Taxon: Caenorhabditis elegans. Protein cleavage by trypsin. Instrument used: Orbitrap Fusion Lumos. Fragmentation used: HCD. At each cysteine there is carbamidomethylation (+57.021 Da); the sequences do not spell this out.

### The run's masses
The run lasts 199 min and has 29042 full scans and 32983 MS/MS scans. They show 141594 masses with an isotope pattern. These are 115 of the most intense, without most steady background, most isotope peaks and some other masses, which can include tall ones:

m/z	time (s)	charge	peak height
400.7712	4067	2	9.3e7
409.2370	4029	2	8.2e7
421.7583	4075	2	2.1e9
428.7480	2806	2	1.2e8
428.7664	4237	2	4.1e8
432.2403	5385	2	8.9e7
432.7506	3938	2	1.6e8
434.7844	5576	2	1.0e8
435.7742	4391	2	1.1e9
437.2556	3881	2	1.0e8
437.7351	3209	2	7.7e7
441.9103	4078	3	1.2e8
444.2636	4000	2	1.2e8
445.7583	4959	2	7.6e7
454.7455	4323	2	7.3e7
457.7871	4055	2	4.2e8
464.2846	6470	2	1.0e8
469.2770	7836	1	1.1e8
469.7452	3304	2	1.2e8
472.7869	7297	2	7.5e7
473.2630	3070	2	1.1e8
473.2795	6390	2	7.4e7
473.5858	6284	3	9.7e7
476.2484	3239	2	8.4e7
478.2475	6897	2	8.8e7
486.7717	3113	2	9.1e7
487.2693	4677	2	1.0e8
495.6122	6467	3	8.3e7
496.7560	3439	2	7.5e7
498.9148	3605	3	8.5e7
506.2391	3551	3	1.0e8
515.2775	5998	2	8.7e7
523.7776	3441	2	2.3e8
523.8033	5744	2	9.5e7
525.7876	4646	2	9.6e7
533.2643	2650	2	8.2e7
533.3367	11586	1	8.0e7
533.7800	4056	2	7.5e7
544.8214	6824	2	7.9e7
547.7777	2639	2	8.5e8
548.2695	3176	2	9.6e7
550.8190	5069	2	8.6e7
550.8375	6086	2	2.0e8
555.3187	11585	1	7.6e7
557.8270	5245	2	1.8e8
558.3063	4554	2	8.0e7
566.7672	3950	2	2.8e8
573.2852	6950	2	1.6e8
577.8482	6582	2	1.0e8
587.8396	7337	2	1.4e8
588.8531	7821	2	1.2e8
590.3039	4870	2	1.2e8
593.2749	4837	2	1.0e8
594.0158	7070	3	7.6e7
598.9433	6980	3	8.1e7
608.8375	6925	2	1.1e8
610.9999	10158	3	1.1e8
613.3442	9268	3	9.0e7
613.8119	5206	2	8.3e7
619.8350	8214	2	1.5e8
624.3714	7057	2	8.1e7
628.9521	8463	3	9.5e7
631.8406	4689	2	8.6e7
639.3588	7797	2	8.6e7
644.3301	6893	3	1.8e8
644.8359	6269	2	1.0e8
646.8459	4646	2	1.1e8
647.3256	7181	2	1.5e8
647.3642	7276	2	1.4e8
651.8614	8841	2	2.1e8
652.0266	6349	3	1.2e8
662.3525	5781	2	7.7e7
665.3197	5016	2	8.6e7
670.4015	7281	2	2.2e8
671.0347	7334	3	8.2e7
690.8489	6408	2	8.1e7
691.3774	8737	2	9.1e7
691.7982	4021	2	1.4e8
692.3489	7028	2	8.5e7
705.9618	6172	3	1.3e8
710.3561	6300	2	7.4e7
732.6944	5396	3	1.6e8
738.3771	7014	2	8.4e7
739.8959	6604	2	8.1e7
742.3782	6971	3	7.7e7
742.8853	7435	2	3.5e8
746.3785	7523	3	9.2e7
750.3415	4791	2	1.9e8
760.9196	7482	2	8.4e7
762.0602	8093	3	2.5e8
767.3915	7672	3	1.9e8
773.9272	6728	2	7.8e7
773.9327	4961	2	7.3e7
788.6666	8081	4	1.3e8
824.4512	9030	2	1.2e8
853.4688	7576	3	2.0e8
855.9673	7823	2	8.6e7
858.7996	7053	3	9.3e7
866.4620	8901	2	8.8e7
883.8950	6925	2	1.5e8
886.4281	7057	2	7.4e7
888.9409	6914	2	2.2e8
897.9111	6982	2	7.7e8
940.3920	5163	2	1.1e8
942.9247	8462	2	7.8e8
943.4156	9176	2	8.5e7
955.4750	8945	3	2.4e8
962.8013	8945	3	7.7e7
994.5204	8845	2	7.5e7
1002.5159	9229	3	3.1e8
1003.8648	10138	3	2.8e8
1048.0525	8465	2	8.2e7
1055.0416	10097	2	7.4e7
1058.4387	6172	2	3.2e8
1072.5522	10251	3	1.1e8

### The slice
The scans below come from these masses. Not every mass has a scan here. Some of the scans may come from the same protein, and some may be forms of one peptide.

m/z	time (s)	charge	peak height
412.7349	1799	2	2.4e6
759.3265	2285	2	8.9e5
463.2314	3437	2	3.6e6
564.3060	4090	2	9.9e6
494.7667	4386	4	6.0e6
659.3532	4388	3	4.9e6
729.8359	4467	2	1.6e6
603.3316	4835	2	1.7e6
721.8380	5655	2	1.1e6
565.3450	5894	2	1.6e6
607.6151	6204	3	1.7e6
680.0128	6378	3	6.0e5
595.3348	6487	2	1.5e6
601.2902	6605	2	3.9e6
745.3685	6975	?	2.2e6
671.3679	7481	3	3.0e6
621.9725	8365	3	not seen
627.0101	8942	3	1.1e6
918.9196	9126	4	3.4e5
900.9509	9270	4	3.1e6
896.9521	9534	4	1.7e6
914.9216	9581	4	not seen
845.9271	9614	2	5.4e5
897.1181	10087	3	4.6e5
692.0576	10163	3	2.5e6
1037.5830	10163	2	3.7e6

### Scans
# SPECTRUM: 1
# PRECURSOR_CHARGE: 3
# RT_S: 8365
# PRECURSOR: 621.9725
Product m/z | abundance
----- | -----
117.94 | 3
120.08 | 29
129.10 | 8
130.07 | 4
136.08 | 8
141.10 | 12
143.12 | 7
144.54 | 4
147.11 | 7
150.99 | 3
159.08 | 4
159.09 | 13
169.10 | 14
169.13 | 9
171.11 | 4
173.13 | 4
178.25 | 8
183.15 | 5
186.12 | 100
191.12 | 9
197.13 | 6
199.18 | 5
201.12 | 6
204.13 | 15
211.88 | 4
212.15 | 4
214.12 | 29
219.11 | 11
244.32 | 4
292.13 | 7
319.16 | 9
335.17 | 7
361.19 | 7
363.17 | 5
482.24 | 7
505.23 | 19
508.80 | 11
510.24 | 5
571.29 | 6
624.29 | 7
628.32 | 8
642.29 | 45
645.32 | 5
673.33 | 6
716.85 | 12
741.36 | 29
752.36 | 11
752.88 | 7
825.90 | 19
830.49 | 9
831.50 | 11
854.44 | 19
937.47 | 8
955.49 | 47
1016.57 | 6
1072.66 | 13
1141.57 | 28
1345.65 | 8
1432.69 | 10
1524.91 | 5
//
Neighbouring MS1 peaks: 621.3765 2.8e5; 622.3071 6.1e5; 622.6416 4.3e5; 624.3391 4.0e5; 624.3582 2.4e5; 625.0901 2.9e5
Sequences that fit:
1. NVFASGFWTIVHGEDGK | 0.99
From: Regulator of chromosome condensation (ran-3, Q18211)
Identified fragments: y1 at 147.11; y2 at 204.13; y3 at 319.16; y5 at 505.23; y6 at 642.29; y7 at 741.36; y8 at 854.44; y9 at 955.49; y10 at 1141.57; y10^2 at 571.29; y12 at 1345.65; y12^2 at 673.33; y13 at 1432.69; y13^2 at 716.85; y14^2 at 752.36; y15^2 at 825.90; b2 at 214.12; b3 at 361.19; y1-H2O at 129.10; y9-H2O at 937.47; a2 at 186.12; int AS at 159.08; int FA-CO at 191.12; int FA at 219.11; int SGF at 292.13; int FASG at 363.17; Imm-F at 120.08; Imm-W at 159.09

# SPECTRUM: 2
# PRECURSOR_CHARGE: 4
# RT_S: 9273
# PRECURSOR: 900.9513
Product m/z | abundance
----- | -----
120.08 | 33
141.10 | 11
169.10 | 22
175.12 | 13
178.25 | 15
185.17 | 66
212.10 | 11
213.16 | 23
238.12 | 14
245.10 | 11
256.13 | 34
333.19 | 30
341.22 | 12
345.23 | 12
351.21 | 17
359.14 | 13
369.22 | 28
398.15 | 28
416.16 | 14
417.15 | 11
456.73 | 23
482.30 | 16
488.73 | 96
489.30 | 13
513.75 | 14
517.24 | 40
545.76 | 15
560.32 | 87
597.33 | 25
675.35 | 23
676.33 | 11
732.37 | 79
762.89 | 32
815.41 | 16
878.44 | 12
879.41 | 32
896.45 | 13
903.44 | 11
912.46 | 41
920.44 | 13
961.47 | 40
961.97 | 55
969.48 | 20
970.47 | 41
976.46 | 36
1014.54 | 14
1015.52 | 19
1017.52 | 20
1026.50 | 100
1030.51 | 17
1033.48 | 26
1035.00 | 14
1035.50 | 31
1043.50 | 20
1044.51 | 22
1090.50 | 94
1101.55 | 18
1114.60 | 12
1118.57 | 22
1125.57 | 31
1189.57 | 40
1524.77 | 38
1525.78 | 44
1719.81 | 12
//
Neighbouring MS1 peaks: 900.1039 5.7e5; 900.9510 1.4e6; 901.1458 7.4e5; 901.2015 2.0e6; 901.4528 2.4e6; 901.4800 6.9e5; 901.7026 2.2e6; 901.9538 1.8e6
Sequences that fit:
1. VIPASLLDESTVFHINPCGTFIVGGPM(ox)GDAGVTGR | 0.90
From: Probable S-adenosylmethionine synthase 1 (sams-1, O17680)
Identified fragments: y1 at 175.12; y3 at 333.19; y6 at 560.32; y7 at 675.35; y8 at 732.37; y10 at 976.46; y10^2 at 488.73; y11 at 1033.48; y11^2 at 517.24; y12 at 1090.50; y12^2 at 545.76; y13 at 1189.57; b2 at 213.16; y9-CH4SO at 815.41; y10-CH4SO at 912.46; y10-CH4SO^2 at 456.73; y11-CH4SO at 969.48; y12-CH4SO at 1026.50; y12-CH4SO^2 at 513.75; y13-CH4SO at 1125.57; a2 at 185.17; precursor-H2O^4 at 896.45; int PA-CO at 141.10; int PA at 169.10; int NP at 212.10; int PAS-H2O at 238.12; int PM(ox) at 245.10; int PAS at 256.13; int GGPM(ox) at 359.14; int IPAS at 369.22; int PCGT at 416.16; int PM(ox)GD at 417.15; int PASLL at 482.30; int PASLLD at 597.33; Imm-F at 120.08

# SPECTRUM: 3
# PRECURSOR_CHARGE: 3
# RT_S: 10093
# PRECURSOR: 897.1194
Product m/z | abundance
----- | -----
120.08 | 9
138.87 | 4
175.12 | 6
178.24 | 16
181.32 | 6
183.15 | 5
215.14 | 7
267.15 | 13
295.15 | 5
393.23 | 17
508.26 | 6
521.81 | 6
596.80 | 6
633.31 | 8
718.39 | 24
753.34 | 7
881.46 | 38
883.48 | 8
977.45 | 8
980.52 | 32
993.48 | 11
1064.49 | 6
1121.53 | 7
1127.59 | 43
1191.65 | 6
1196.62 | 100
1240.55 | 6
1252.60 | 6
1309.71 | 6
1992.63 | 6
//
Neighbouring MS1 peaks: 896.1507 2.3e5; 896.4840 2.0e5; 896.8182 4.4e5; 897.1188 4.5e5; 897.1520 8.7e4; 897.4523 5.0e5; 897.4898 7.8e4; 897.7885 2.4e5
Sequences that fit: unidentified

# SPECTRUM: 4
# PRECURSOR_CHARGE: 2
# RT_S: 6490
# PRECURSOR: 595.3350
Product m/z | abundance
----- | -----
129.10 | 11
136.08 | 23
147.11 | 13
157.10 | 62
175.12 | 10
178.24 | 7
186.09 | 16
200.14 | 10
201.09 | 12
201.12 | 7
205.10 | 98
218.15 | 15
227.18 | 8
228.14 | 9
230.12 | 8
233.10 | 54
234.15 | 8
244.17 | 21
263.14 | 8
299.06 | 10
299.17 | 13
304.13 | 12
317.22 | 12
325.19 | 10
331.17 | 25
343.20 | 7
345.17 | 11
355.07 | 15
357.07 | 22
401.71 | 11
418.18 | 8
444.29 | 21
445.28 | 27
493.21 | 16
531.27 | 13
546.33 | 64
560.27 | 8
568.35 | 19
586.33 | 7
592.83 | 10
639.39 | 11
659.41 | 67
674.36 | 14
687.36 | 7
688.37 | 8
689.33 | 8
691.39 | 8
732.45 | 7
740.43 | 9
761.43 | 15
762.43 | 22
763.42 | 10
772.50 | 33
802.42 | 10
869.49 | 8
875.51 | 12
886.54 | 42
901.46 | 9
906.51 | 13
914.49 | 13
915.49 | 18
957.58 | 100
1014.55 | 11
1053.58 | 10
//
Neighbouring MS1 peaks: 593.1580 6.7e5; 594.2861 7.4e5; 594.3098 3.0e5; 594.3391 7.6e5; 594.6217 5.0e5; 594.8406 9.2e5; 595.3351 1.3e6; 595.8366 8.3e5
Sequences that fit:
1. TMANLITQVAK | 0.99
From: Probable V-type proton ATPase subunit H 2 (vha-15, Q22494)
Identified fragments: y1 at 147.11; y2 at 218.15; y3 at 317.22; y4 at 445.28; y5 at 546.33; y6 at 659.41; y7 at 772.50; y8 at 886.54; y9 at 957.58; b2 at 233.10; b3 at 304.13; b4 at 418.18; b5 at 531.27; y1-H2O at 129.10; y2-H2O at 200.14; y2-NH3 at 201.12; a2 at 205.10; precursor-H2O^2 at 586.33; int AN at 186.09; int LI at 227.18; int NL at 228.14; int TQ at 230.12; int ANL at 299.17; int ITQ-H2O at 325.19; int ITQ at 343.20

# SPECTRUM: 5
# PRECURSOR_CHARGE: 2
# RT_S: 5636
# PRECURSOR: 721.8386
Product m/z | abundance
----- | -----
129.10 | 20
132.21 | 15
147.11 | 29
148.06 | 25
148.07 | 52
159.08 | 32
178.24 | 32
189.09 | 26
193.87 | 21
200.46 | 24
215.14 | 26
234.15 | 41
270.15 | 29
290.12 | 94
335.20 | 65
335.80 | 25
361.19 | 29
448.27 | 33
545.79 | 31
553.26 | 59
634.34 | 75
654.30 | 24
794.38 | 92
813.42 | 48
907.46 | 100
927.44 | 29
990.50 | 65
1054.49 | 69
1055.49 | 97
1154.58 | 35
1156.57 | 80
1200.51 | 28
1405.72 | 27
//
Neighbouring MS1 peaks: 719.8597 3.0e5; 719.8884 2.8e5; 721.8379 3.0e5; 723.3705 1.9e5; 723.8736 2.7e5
Sequences that fit:
1. TGMVM(ox)LCGEITSK | 0.99
From: Probable S-adenosylmethionine synthase 1 (sams-1, O17680)
Identified fragments: y1 at 147.11; y2 at 234.15; y3 at 335.20; y4 at 448.27; y6 at 634.34; y7 at 794.38; y8 at 907.46; y9 at 1054.49; b2 at 159.08; b3 at 290.12; y1-H2O at 129.10; y9-CH4SO at 990.50; int TS at 189.09

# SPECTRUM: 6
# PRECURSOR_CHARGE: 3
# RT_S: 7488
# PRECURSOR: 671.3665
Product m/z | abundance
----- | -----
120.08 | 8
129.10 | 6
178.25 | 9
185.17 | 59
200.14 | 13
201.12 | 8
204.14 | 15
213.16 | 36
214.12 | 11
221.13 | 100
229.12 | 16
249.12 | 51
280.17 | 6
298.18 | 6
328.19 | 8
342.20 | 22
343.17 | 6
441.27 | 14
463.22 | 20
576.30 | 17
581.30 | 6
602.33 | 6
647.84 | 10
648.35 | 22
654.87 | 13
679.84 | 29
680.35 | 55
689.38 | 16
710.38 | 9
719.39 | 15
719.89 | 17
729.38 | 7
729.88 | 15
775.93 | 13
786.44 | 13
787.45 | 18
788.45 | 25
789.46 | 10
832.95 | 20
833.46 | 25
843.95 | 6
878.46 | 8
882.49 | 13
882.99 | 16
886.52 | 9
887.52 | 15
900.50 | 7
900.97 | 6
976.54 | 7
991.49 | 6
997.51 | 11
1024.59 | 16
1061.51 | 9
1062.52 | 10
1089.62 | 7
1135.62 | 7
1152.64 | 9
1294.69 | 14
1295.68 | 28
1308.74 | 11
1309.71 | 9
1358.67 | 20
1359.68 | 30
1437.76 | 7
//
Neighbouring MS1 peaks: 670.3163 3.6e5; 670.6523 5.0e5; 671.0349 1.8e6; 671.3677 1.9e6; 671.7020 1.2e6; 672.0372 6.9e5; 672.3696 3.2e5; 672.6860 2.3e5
Sequences that fit:
1. TFVNIEGVQHVVILGSDGK | 0.99
From: Regulator of chromosome condensation (ran-3, Q18211)
Identified fragments: y2 at 204.14; y5 at 463.22; y6 at 576.30; y7 at 689.38; y8 at 788.45; y9 at 887.52; y10 at 1024.59; y11 at 1152.64; y13 at 1308.74; y13^2 at 654.87; y14 at 1437.76; y14^2 at 719.39; y15^2 at 775.93; y16^2 at 832.95; y17^2 at 882.49; b2 at 249.12; y1-H2O at 129.10; y11-NH3 at 1135.62; b13-NH3^2 at 710.38; a2 at 221.13; Imm-F at 120.08; y14^2 isotope at 719.89; y16^2 isotope at 833.46; y17^2 isotope at 882.99

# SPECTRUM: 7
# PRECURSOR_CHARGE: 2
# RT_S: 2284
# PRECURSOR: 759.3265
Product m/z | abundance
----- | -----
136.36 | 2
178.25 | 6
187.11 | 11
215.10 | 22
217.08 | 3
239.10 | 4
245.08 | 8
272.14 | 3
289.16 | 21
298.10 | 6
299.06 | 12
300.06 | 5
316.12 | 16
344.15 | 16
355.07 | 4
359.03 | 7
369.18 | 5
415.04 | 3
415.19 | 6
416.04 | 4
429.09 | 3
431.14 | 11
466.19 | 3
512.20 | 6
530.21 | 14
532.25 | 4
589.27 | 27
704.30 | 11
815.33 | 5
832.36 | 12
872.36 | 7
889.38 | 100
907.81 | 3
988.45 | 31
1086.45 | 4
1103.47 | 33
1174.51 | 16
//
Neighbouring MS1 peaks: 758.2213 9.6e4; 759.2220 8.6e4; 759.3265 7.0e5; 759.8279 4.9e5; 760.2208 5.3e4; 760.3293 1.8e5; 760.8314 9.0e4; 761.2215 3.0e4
Sequences that fit:
1. VDEADVGQDGQDNR | 0.99
From: Regulator of chromosome condensation (ran-3, Q18211)
Identified fragments: y2 at 289.16; y4 at 532.25; y5 at 589.27; y6 at 704.30; y7 at 832.36; y8 at 889.38; y9 at 988.45; y10 at 1103.47; y11 at 1174.51; b2 at 215.10; b3 at 344.15; b4 at 415.19; b5 at 530.21; y2-NH3 at 272.14; y7-NH3 at 815.33; y8-NH3 at 872.36; y10-NH3 at 1086.45; b5-H2O at 512.20; a2 at 187.11; int DE-CO at 217.08; int DE at 245.08; int DEA-H2O at 298.10; int DEA at 316.12; int DEAD at 431.14

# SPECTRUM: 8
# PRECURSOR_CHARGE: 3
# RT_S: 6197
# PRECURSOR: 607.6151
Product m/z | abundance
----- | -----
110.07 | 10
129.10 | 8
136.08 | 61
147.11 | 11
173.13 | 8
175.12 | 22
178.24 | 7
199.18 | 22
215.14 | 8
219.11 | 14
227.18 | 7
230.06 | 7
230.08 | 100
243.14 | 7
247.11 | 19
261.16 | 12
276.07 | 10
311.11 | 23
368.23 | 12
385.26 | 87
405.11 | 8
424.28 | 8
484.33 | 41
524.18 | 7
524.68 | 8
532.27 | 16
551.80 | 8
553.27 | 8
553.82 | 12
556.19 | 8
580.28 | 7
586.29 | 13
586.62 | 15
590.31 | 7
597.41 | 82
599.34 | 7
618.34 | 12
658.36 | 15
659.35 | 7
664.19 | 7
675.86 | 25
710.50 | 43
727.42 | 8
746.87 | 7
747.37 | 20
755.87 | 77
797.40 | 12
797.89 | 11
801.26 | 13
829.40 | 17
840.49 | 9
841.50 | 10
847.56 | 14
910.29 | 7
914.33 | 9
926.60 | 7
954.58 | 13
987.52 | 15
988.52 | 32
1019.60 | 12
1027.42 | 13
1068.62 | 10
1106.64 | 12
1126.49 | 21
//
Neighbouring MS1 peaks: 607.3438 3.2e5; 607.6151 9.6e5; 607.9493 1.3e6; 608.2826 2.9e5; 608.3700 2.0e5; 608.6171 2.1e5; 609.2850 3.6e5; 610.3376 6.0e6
Sequences that fit:
1. YM(ox)CDESGDHLLVPLR | 0.99
From: Regulator of chromosome condensation (ran-3, Q18211)
Identified fragments: y1 at 175.12; y3 at 385.26; y4 at 484.33; y5 at 597.41; y6 at 710.50; y7 at 847.56; y7^2 at 424.28; y9 at 1019.60; y10 at 1106.64; y10^2 at 553.82; y11^2 at 618.34; y12^2 at 675.86; y13^2 at 755.87; y14^2 at 829.40; y14^3 at 553.27; b2 at 311.11; b9^2 at 556.19; y3-NH3 at 368.23; y13-H2O^2 at 746.87; y13-NH3^2 at 747.37; b2-CH4SO at 247.11; b8-CH4SO at 910.29; int LL-CO at 199.18; int LL at 227.18; int CD at 276.07; int CDE at 405.11; Imm-H at 110.07; Imm-Y at 136.08

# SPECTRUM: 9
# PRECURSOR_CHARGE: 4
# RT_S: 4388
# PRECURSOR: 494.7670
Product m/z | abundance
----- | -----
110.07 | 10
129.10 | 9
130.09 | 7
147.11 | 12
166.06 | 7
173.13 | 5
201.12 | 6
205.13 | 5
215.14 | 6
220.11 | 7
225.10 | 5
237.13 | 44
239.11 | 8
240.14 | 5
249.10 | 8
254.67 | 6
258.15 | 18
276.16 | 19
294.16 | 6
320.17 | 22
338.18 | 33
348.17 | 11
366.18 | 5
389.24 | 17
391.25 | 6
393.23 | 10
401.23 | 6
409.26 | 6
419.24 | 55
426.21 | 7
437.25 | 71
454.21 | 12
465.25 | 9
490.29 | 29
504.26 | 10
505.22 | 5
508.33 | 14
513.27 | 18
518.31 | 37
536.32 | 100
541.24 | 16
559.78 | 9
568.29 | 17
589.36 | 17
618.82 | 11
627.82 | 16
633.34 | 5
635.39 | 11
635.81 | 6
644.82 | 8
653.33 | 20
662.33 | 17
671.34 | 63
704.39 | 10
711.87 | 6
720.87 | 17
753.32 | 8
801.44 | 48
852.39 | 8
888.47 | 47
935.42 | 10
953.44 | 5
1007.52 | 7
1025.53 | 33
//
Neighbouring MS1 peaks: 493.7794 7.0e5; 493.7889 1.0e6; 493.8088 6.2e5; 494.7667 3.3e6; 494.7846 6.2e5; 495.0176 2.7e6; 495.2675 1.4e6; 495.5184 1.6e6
Sequences that fit:
1. VHTVVVSTQHSPDVTLEK | 0.99
From: Probable S-adenosylmethionine synthase 1 (sams-1, O17680)
Identified fragments: y1 at 147.11; y2 at 276.16; y3 at 389.24; y4 at 490.29; y5 at 589.36; y6 at 704.39; y7 at 801.44; y7^2 at 401.23; y8 at 888.47; y9 at 1025.53; y9^2 at 513.27; y11^2 at 627.82; y12^2 at 671.34; y13^2 at 720.87; b2 at 237.13; b3 at 338.18; b4 at 437.25; b5 at 536.32; b6 at 635.39; y1-H2O at 129.10; y1-NH3 at 130.09; y2-H2O at 258.15; y9-H2O at 1007.52; y9-H2O^2 at 504.26; y10-H2O^2 at 568.29; y11-H2O^2 at 618.82; y12-H2O^2 at 662.33; y13-H2O^2 at 711.87; b3-H2O at 320.17; b4-H2O at 419.24; b5-H2O at 518.31; a4 at 409.26; a5 at 508.33; int TV-CO at 173.13; int TV at 201.12; int TL at 215.14; int HS at 225.10; int HT at 239.11; int STQH at 454.21; Imm-H at 110.07

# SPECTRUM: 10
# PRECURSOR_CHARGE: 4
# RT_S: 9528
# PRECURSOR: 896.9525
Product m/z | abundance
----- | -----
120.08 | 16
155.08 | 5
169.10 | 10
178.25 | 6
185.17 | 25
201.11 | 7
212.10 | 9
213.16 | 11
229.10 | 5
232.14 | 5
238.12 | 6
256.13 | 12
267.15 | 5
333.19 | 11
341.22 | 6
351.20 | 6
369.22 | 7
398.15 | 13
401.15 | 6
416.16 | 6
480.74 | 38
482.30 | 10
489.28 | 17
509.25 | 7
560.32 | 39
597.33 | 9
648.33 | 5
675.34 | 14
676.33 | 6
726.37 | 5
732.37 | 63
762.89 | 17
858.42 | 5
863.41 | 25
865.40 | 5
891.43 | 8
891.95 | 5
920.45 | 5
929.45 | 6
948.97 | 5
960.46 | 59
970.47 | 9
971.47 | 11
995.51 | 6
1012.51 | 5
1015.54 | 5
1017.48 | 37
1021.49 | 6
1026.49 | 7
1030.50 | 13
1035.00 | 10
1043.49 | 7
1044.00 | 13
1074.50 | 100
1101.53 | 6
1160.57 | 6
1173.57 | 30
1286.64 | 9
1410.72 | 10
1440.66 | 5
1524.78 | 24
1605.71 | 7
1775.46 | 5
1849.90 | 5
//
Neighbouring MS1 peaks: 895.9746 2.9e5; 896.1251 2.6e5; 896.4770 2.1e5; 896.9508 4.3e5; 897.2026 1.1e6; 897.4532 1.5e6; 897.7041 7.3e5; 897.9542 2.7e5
Relative to scan 2, this peptide measures about 16.00 Da lighter. Recurring here: scan 2's b2, y3, y6, y7 and y8. Shifted by that mass, divided by the ion's charge: scan 2's y10 to 960.46, y10^2 to 480.74, y11 to 1017.48, y11^2 to 509.25, y12 to 1074.50.
Sequences that fit:
1. VIPASLLDESTVFHINPCGTFIVGGPMGDAGVTGR | 0.90
From: Probable S-adenosylmethionine synthase 1 (sams-1, O17680)
Identified fragments: y2 at 232.14; y3 at 333.19; y5 at 489.28; y6 at 560.32; y7 at 675.34; y8 at 732.37; y9 at 863.41; y10 at 960.46; y10^2 at 480.74; y11 at 1017.48; y11^2 at 509.25; y12 at 1074.50; y13 at 1173.57; b2 at 213.16; a2 at 185.17; int GP at 155.08; int PA at 169.10; int NP at 212.10; int PAS-H2O at 238.12; int PAS at 256.13; int IPAS at 369.22; int PMGD at 401.15; int PCGT at 416.16; int PASLL at 482.30; int PASLLD at 597.33; Imm-F at 120.08

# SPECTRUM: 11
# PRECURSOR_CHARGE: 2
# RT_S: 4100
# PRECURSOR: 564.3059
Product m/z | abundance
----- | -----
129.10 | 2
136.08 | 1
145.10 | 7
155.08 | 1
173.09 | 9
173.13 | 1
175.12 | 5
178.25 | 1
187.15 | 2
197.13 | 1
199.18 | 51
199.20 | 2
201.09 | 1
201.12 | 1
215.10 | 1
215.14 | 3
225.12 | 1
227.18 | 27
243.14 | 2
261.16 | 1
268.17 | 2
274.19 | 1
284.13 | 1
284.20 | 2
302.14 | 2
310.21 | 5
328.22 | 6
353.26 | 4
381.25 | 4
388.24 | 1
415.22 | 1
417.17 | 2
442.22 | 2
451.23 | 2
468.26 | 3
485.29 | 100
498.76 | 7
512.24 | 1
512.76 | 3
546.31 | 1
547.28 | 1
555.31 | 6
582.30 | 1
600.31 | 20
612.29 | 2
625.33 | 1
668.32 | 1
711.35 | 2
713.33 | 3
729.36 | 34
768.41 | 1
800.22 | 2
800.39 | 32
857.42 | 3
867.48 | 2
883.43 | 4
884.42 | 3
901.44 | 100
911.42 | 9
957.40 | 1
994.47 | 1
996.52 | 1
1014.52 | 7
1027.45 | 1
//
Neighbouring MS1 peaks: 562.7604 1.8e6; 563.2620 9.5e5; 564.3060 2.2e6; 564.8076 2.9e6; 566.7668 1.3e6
Sequences that fit:
1. LLTAEDPNVR | 0.99
From: Probable V-type proton ATPase subunit H 2 (vha-15, Q22494)
Identified fragments: y1 at 175.12; y2 at 274.19; y4 at 485.29; y5 at 600.31; y6 at 729.36; y7 at 800.39; y8 at 901.44; y8^2 at 451.23; y9 at 1014.52; b2 at 227.18; b3 at 328.22; y4-NH3 at 468.26; y5-H2O at 582.30; y6-H2O at 711.35; y8-H2O at 883.43; y8-NH3 at 884.42; y8-H2O^2 at 442.22; y9-H2O at 996.52; y9-H2O^2 at 498.76; b3-H2O at 310.21; b4-H2O at 381.25; b6-H2O at 625.33; a2 at 199.18; precursor-H2O^2 at 555.31; int TA-CO at 145.10; int TA-H2O at 155.08; int TA at 173.09; int LT-CO at 187.15; int LT-H2O at 197.13; int AE at 201.09; int LT at 215.14; int TAE-H2O at 284.13; int TAE at 302.14; int LTAE at 415.22; int TAED at 417.17

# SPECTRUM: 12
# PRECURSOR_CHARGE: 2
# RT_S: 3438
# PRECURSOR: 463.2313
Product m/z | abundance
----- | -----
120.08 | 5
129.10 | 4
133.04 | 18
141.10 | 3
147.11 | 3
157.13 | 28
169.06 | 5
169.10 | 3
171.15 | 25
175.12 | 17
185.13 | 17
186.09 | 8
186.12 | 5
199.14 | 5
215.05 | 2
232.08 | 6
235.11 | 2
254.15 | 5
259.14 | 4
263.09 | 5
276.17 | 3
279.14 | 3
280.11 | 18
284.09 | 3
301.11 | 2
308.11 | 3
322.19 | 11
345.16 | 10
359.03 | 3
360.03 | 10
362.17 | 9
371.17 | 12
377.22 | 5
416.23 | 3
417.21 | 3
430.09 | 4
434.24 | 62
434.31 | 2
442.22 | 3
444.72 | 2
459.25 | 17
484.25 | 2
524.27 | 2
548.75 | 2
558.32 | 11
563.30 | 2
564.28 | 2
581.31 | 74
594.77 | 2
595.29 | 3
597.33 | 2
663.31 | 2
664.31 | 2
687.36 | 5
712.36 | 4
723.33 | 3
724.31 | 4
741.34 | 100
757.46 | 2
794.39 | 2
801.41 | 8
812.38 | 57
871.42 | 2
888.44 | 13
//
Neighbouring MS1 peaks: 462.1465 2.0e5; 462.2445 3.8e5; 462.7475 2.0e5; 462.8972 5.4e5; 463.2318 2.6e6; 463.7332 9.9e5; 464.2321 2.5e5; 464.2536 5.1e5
Sequences that fit:
1. LACFGTTR | 0.99
From: Probable V-type proton ATPase subunit H 2 (vha-15, Q22494)
Identified fragments: y1 at 175.12; y2 at 276.17; y3 at 377.22; y4 at 434.24; y5 at 581.31; y6 at 741.34; y6^2 at 371.17; y7 at 812.38; b2 at 185.13; b3 at 345.16; y2-NH3 at 259.14; y4-H2O at 416.23; y4-NH3 at 417.21; y5-H2O at 563.30; y5-NH3 at 564.28; y6-H2O at 723.33; y6-NH3 at 724.31; y6-H2O^2 at 362.17; a2 at 157.13; int AC at 232.08; int CF-CO at 280.11; int CF at 308.11; Imm-F at 120.08; Imm-C(cam) at 133.04
Probable co-eluting peptide: VVGQDSNEVHFR, charge 3, m/z 462.90; its peaks: b2 at 199.14; y2 at 322.19; y3 at 459.25; y4 at 558.32; y5 at 687.36; y6 at 801.41; y7 at 888.44

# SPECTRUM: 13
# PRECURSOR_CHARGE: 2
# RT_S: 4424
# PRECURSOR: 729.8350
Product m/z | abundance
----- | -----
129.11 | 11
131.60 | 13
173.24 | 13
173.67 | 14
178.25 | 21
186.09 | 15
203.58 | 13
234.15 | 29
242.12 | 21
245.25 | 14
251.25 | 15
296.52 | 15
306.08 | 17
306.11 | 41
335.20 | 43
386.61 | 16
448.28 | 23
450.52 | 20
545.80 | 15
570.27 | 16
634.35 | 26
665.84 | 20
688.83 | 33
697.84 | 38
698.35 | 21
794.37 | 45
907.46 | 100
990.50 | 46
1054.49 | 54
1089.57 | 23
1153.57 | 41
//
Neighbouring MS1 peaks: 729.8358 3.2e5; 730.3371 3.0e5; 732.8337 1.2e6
Against scan 5, the neutral mass is about 15.99 Da heavier. Recurring here: that scan's y2, y3, y4, y6, y7, y8 and y9. Shifted by that mass: scan 5's b3 to 306.11.
Sequences that fit:
1. TGM(ox)VM(ox)LCGEITSK | 0.99
From: Probable S-adenosylmethionine synthase 1 (sams-1, O17680)
Identified fragments: y2 at 234.15; y3 at 335.20; y4 at 448.28; y6 at 634.35; y7 at 794.37; y8 at 907.46; y9 at 1054.49; y10 at 1153.57; b3 at 306.11; y9-CH4SO at 990.50; y10-CH4SO at 1089.57; b3-CH4SO at 242.12

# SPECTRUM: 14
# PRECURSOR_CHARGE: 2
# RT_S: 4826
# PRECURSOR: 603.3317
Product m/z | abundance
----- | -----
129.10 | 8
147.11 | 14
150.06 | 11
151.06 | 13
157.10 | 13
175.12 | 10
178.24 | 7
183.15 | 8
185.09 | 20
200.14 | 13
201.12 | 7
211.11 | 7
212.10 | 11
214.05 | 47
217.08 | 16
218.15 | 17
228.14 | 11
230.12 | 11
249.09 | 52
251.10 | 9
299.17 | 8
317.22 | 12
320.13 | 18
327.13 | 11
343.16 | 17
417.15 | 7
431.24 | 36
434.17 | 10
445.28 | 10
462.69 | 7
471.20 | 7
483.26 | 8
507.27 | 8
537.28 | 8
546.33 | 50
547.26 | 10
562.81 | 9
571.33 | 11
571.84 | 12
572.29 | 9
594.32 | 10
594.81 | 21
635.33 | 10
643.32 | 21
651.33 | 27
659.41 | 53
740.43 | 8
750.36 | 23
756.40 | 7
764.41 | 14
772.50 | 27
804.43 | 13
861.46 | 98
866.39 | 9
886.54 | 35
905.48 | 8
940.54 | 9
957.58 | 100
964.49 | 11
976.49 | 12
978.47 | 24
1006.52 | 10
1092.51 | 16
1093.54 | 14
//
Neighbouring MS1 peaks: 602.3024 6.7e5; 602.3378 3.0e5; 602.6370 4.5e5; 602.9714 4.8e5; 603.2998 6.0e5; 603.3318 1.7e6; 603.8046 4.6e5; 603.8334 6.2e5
Relative to scan 4, the neutral mass is about 15.99 Da heavier. Recurring here: scan 4's y2, y3, y4, y5, y6, y7, y8 and y9. Shifted by that mass: that scan's b2 to 249.09, b3 to 320.13, b4 to 434.17, b5 to 547.26.
Sequences that fit:
1. TM(ox)ANLITQVAK | 0.99
From: Probable V-type proton ATPase subunit H 2 (vha-15, Q22494)
Identified fragments: y1 at 147.11; y2 at 218.15; y3 at 317.22; y4 at 445.28; y5 at 546.33; y6 at 659.41; y7 at 772.50; y8 at 886.54; y9 at 957.58; b2 at 249.09; b3 at 320.13; b4 at 434.17; b5 at 547.26; y1-H2O at 129.10; y2-H2O at 200.14; y2-NH3 at 201.12; y9-NH3 at 940.54; b2-CH4SO at 185.09; b4-NH3 at 417.15; b5-CH4SO at 483.26; precursor-CH4SO^2 at 571.33; int TQ-H2O at 212.10; int NL at 228.14; int TQ at 230.12; int ANL at 299.17; precursor-CH4SO^2 isotope at 571.84

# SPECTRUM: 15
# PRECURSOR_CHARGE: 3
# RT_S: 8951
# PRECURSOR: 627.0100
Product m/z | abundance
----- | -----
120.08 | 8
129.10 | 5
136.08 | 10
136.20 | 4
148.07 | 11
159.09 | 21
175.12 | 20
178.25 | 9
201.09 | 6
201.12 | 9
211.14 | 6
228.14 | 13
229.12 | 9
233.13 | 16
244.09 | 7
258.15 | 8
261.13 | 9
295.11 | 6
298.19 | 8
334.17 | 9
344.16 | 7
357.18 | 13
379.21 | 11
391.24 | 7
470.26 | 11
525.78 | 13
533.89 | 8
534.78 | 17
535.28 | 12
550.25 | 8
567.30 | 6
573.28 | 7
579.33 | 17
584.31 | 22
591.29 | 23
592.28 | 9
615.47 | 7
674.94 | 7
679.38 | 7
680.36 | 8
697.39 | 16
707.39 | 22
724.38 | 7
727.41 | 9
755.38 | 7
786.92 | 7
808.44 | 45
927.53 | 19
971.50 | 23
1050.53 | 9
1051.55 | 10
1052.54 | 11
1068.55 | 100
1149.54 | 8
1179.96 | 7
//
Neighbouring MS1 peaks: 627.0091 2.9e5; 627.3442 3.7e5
Sequences that fit:
1. LNLDQLIPYTQYQIR as its M+1 isotope | 0.90
From: Fibronectin type-III domain-containing protein (let-805, Q9UB28)
Identified fragments: y1 at 175.12; y4 at 579.33; y5 at 707.39; y6 at 808.44; y7 at 971.50; y8 at 1068.55; y8^2 at 534.78; b2 at 228.14; b5 at 584.31; b6 at 697.39; y8-H2O^2 at 525.78; b6-H2O at 679.38; b6-NH3 at 680.36; int LD-CO at 201.12; int LD at 229.12; int PY-CO at 233.13; int DQ at 244.09; int PY at 261.13; int LDQ at 357.18; int LDQL at 470.26; Imm-Y at 136.08

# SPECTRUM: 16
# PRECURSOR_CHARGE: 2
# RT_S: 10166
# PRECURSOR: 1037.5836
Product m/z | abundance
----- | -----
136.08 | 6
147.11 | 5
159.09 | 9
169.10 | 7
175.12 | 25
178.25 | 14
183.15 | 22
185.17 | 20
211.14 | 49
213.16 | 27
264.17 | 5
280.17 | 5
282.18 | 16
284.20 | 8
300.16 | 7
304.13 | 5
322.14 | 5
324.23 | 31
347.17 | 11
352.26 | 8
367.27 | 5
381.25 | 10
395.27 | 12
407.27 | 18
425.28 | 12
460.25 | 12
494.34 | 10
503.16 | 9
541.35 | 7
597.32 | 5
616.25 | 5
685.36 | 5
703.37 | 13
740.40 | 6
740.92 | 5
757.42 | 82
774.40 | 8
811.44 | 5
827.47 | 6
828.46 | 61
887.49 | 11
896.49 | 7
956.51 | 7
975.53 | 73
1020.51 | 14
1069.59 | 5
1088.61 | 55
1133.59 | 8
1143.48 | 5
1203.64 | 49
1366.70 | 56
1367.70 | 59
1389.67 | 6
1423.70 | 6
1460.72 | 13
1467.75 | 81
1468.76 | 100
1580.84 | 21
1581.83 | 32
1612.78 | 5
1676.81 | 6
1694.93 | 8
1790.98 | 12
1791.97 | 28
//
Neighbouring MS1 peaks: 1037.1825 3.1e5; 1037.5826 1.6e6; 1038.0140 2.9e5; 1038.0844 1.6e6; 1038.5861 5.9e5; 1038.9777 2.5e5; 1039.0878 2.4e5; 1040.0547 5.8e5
Sequences that fit:
1. LVAPLLTYDLFAPSIIGDR | 0.99
From: Regulator of chromosome condensation (ran-3, Q18211)
Identified fragments: y1 at 175.12; y3 at 347.17; y4 at 460.25; y7 at 757.42; y8 at 828.46; y9 at 975.53; y10 at 1088.61; y11 at 1203.64; y12 at 1366.70; y13 at 1467.75; y14 at 1580.84; y16 at 1790.98; b2 at 213.16; b3 at 284.20; b4 at 381.25; b5 at 494.34; a2 at 185.17; int AP at 169.10; int PL-CO at 183.15; int PL at 211.14; int APL at 282.18; int PLL at 324.23; int APLL at 395.27; int PLLT at 425.28; int PLLTYD at 703.37; Imm-Y at 136.08; y12 isotope at 1367.70; y13 isotope at 1468.76; y14 isotope at 1581.83

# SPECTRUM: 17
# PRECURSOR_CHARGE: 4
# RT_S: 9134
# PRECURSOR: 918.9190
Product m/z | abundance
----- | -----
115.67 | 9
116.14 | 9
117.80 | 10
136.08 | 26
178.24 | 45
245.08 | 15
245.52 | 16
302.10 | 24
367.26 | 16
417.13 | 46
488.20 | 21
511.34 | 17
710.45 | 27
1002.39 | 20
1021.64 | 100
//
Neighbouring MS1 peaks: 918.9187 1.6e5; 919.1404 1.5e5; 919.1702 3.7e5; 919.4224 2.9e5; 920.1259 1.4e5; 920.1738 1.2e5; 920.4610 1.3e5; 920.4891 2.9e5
Sequences that fit:
1. DGEDVGAGDQGIM(ox)FGYATDETEETM(ox)PLTLILSHK | 0.60
2. something else | 0.40
From: Probable S-adenosylmethionine synthase 1 (sams-1, O17680), if the peptide is right
Identified fragments: y6 at 710.45; y9 at 1021.64; b3 at 302.10; b4 at 417.13; int ED at 245.08; Imm-Y at 136.08

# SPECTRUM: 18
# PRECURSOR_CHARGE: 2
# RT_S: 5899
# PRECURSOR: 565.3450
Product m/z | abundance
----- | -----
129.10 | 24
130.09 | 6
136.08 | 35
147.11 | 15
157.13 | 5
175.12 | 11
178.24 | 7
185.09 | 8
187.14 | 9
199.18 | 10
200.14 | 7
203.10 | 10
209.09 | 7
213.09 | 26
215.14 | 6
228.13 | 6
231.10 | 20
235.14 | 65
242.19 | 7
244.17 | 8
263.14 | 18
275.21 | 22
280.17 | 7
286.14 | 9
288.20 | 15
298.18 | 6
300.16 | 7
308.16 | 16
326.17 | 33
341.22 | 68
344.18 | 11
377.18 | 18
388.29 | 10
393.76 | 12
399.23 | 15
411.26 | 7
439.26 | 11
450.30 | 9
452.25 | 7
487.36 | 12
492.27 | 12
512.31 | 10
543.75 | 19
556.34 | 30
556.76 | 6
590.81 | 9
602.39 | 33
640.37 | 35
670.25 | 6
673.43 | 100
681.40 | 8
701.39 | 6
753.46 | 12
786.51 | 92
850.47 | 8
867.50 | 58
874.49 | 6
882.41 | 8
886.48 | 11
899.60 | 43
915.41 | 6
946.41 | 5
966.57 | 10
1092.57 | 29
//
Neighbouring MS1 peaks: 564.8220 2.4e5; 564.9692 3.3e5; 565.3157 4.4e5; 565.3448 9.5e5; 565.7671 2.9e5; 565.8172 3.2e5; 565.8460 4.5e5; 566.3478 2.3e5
Sequences that fit:
1. ETILADVIKK | 0.99
From: Probable S-adenosylmethionine synthase 1 (sams-1, O17680)
Identified fragments: y1 at 147.11; y2 at 275.21; y3 at 388.29; y4 at 487.36; y5 at 602.39; y6 at 673.43; y7 at 786.51; y7^2 at 393.76; y8 at 899.60; y8^2 at 450.30; b2 at 231.10; b3 at 344.18; y1-H2O at 129.10; y1-NH3 at 130.09; b2-H2O at 213.09; b3-H2O at 326.17; b4-H2O at 439.26; a2 at 203.10; precursor-H2O^2 at 556.34; int TI-CO at 187.14; int TI at 215.14; int IK at 242.19; int ADV at 286.14; int LAD at 300.16; int LADV at 399.23

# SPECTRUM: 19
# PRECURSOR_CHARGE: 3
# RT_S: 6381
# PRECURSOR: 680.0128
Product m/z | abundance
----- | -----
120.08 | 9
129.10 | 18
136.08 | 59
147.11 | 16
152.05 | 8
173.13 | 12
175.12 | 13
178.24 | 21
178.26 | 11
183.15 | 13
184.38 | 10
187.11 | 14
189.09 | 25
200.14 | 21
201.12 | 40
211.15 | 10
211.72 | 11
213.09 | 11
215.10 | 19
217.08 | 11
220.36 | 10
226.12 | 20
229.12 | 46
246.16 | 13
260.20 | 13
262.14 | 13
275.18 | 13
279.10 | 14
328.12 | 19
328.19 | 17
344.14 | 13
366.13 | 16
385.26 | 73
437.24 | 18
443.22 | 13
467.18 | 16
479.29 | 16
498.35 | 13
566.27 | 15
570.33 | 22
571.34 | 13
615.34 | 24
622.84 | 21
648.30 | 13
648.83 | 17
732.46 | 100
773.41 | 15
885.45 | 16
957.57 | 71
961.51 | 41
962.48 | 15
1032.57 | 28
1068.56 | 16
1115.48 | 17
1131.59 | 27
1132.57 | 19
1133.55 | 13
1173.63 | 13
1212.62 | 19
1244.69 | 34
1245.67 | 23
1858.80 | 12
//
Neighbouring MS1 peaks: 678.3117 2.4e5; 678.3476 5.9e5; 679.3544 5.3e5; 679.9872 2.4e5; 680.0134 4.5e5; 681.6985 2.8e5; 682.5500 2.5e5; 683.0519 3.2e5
Sequences that fit:
1. TSYDVEVADTPQPHIPIR | 0.99
From: Protein phosphatase fem-2 (fem-2, P49594)
Identified fragments: y1 at 175.12; y3 at 385.26; y4 at 498.35; y6 at 732.46; y8 at 957.57; y8^2 at 479.29; y10 at 1173.63; y11 at 1244.69; y11^2 at 622.84; b2 at 189.09; b4 at 467.18; int VEV at 328.19; int DVE at 344.14; int SYD at 366.13; int DVEV at 443.22; Imm-Y at 136.08

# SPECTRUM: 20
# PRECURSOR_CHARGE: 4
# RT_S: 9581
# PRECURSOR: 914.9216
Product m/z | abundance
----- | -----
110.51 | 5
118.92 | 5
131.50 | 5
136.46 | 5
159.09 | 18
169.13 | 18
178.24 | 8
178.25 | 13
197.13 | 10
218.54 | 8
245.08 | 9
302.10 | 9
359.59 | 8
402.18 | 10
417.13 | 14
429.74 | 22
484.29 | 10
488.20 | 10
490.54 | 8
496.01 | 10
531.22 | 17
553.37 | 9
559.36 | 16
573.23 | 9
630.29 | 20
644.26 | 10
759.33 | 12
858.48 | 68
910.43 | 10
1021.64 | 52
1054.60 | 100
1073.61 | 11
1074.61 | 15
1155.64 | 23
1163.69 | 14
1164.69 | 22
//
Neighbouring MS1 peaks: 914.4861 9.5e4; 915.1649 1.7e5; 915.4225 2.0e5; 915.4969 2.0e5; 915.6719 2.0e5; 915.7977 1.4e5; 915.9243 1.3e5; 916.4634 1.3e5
Sequences that fit:
1. DGEDVGAGDQGIMFGYATDETEETM(ox)PLTLILSHK | 0.30
2. DGEDVGAGDQGIM(ox)FGYATDETEETMPLTLILSHK | 0.30
3. something else | 0.40
From: Probable S-adenosylmethionine synthase 1 (sams-1, O17680), if the peptide is right
Identified fragments, taking the likeliest candidate: y4 at 484.29; y9 at 1021.64; b3 at 302.10; b4 at 417.13; b6 at 573.23; b7 at 644.26; precursor-H2O^4 at 910.43

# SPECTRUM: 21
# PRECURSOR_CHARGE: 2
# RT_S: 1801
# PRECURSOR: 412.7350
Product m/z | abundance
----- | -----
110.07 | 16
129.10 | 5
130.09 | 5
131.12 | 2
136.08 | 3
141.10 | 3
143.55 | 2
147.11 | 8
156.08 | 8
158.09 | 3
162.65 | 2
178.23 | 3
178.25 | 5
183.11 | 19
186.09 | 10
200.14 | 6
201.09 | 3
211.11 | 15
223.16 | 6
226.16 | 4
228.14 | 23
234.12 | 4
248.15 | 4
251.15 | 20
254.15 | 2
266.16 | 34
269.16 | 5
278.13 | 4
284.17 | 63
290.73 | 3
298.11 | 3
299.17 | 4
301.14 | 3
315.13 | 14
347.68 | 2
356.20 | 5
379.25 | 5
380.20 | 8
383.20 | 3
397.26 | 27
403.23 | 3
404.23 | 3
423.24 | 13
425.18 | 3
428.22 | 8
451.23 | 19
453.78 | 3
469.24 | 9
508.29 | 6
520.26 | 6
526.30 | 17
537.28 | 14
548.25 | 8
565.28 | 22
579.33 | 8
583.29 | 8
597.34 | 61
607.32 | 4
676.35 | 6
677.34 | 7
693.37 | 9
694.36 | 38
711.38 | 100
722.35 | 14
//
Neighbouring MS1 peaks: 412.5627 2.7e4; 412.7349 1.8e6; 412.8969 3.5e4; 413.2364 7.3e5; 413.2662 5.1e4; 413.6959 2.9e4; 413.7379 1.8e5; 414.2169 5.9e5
Sequences that fit:
1. INAELHK | 0.99
From: Probable S-adenosylmethionine synthase 1 (sams-1, O17680)
Identified fragments: y1 at 147.11; y2 at 284.17; y3 at 397.26; y4 at 526.30; y5 at 597.34; y6 at 711.38; y6^2 at 356.20; b2 at 228.14; b3 at 299.17; b4 at 428.22; y1-H2O at 129.10; y1-NH3 at 130.09; y2-H2O at 266.16; y3-H2O at 379.25; y4-H2O at 508.29; y5-H2O at 579.33; y6-H2O at 693.37; y6-NH3 at 694.36; y6-NH3^2 at 347.68; b2-NH3 at 211.11; a2 at 200.14; precursor-NH3^2 at 404.23; int NA-CO at 158.09; int NA at 186.09; int AE at 201.09; int LH-CO at 223.16; int LH at 251.15; int NAE at 315.13; int ELH at 380.20; int AELH at 451.23; Imm-H at 110.07

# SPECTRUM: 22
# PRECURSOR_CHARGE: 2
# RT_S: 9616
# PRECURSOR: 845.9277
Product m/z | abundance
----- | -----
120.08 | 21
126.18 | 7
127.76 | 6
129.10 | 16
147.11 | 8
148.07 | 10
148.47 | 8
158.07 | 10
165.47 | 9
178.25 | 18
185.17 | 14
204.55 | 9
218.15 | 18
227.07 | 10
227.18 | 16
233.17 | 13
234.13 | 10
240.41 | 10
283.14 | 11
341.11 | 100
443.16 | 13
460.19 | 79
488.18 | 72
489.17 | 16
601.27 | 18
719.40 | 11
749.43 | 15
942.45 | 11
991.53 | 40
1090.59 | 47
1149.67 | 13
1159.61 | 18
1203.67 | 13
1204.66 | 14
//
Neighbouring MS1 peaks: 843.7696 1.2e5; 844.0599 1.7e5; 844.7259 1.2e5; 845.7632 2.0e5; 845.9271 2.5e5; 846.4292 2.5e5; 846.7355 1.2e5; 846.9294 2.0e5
Sequences that fit:
1. (pyro)-QDNFIVNQMSSIIAK | 0.99
From: Probable V-type proton ATPase subunit H 2 (vha-15, Q22494)
Identified fragments: y1 at 147.11; y2 at 218.15; y7 at 749.43; y9 at 991.53; y10 at 1090.59; y11 at 1203.67; b2 at 227.07; b3 at 341.11; b4 at 488.18; b5 at 601.27; y1-H2O at 129.10; a4 at 460.19; int II at 227.18; Imm-F at 120.08

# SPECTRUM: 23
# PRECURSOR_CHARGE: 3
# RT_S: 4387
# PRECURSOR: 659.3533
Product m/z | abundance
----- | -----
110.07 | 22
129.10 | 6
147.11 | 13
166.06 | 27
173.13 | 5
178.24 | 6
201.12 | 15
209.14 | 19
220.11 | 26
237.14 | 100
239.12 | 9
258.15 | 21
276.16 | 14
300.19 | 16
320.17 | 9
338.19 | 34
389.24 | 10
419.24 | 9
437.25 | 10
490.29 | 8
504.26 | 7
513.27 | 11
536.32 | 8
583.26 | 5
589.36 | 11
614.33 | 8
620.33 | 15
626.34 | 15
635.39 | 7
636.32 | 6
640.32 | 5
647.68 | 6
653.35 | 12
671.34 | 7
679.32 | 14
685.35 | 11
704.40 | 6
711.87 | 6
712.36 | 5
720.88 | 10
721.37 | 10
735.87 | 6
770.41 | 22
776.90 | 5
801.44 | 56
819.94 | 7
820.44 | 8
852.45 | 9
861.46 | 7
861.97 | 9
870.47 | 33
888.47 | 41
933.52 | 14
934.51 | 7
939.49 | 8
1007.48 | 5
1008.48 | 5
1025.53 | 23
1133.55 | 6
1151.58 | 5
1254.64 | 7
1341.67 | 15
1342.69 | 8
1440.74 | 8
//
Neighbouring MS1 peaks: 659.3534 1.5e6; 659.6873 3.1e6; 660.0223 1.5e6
Same neutral mass as scan 9, at another charge and at about the same time. Recurring here: scan 9's y5, y6, y7, y8, y9, y9^2, y12^2 and y13^2.
Sequences that fit:
1. VHTVVVSTQHSPDVTLEK | 0.99
From: Probable S-adenosylmethionine synthase 1 (sams-1, O17680)
Identified fragments: y1 at 147.11; y2 at 276.16; y3 at 389.24; y4 at 490.29; y5 at 589.36; y6 at 704.40; y7 at 801.44; y8 at 888.47; y9 at 1025.53; y9^2 at 513.27; y11 at 1254.64; y12 at 1341.67; y12^2 at 671.34; y13 at 1440.74; y13^2 at 720.88; y14^2 at 770.41; y15^2 at 819.94; y16^2 at 870.47; y17^3 at 626.34; b2 at 237.14; b3 at 338.19; b4 at 437.25; b5 at 536.32; b6 at 635.39; y1-H2O at 129.10; y2-H2O at 258.15; y9-H2O^2 at 504.26; y13-H2O^2 at 711.87; y13-NH3^2 at 712.36; y16-H2O^2 at 861.46; y16-NH3^2 at 861.97; b3-H2O at 320.17; b4-H2O at 419.24; b9-H2O at 933.52; b9-NH3 at 934.51; b13-H2O^2 at 685.35; a2 at 209.14; precursor-H2O^3 at 653.35; int TV-CO at 173.13; int TV at 201.12; int HT at 239.12; int TVV at 300.19; Imm-H at 110.07; y15^2 isotope at 820.44

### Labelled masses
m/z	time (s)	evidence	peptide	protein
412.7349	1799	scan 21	INAELHK	sams-1
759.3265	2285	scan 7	VDEADVGQDGQDNR	ran-3
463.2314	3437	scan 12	LACFGTTR	vha-15
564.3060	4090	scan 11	LLTAEDPNVR	vha-15
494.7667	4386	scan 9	VHTVVVSTQHSPDVTLEK	sams-1
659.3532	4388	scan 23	VHTVVVSTQHSPDVTLEK	sams-1
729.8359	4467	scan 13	TGM(ox)VM(ox)LCGEITSK	sams-1
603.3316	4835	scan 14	TM(ox)ANLITQVAK	vha-15
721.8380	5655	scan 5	TGMVM(ox)LCGEITSK	sams-1
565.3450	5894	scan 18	ETILADVIKK	sams-1
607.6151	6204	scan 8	YM(ox)CDESGDHLLVPLR	ran-3
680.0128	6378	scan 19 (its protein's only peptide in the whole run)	TSYDVEVADTPQPHIPIR	fem-2 (rests on one peptide)
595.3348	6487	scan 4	TMANLITQVAK	vha-15
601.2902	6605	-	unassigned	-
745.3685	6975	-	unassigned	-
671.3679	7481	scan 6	TFVNIEGVQHVVILGSDGK	ran-3
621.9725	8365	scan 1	NVFASGFWTIVHGEDGK	ran-3
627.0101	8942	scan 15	LNLDQLIPYTQYQIR as its M+1 isotope	let-805
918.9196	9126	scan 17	DGEDVGAGDQGIM(ox)FGYATDETEETM(ox)PLTLILSHK (uncertain)	sams-1, if the peptide is right
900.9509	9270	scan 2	VIPASLLDESTVFHINPCGTFIVGGPM(ox)GDAGVTGR	sams-1
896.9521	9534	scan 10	VIPASLLDESTVFHINPCGTFIVGGPMGDAGVTGR	sams-1
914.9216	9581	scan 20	DGEDVGAGDQGIMFGYATDETEETM(ox)PLTLILSHK (only a guess)	sams-1, if the peptide is right
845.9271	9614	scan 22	(pyro)-QDNFIVNQMSSIIAK	vha-15
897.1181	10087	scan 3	unassigned	-
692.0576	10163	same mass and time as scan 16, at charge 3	LVAPLLTYDLFAPSIIGDR	ran-3
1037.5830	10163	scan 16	LVAPLLTYDLFAPSIIGDR	ran-3

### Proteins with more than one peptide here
- Scans 1, 6, 7, 8 and 16: 5 peptides of Regulator of chromosome condensation (ran-3, Q18211). These scans cover residues 135-153, 345-359, 373-389, 405-418 and 436-454 of its 569 residues.
- Scans 2, 5, 9, 10, 13, 18, 21 and 23: 5 peptides of Probable S-adenosylmethionine synthase 1 (sams-1, O17680). These scans cover residues 49-61, 147-153, 187-204 and 207-251 of its 403 residues. Scans 17 and 20 may belong here too.
- Scans 4, 11, 12, 14 and 22: 4 peptides of Probable V-type proton ATPase subunit H 2 (vha-15, Q22494). These scans cover residues 80-90, 137-159 and 427-436 of its 470 residues.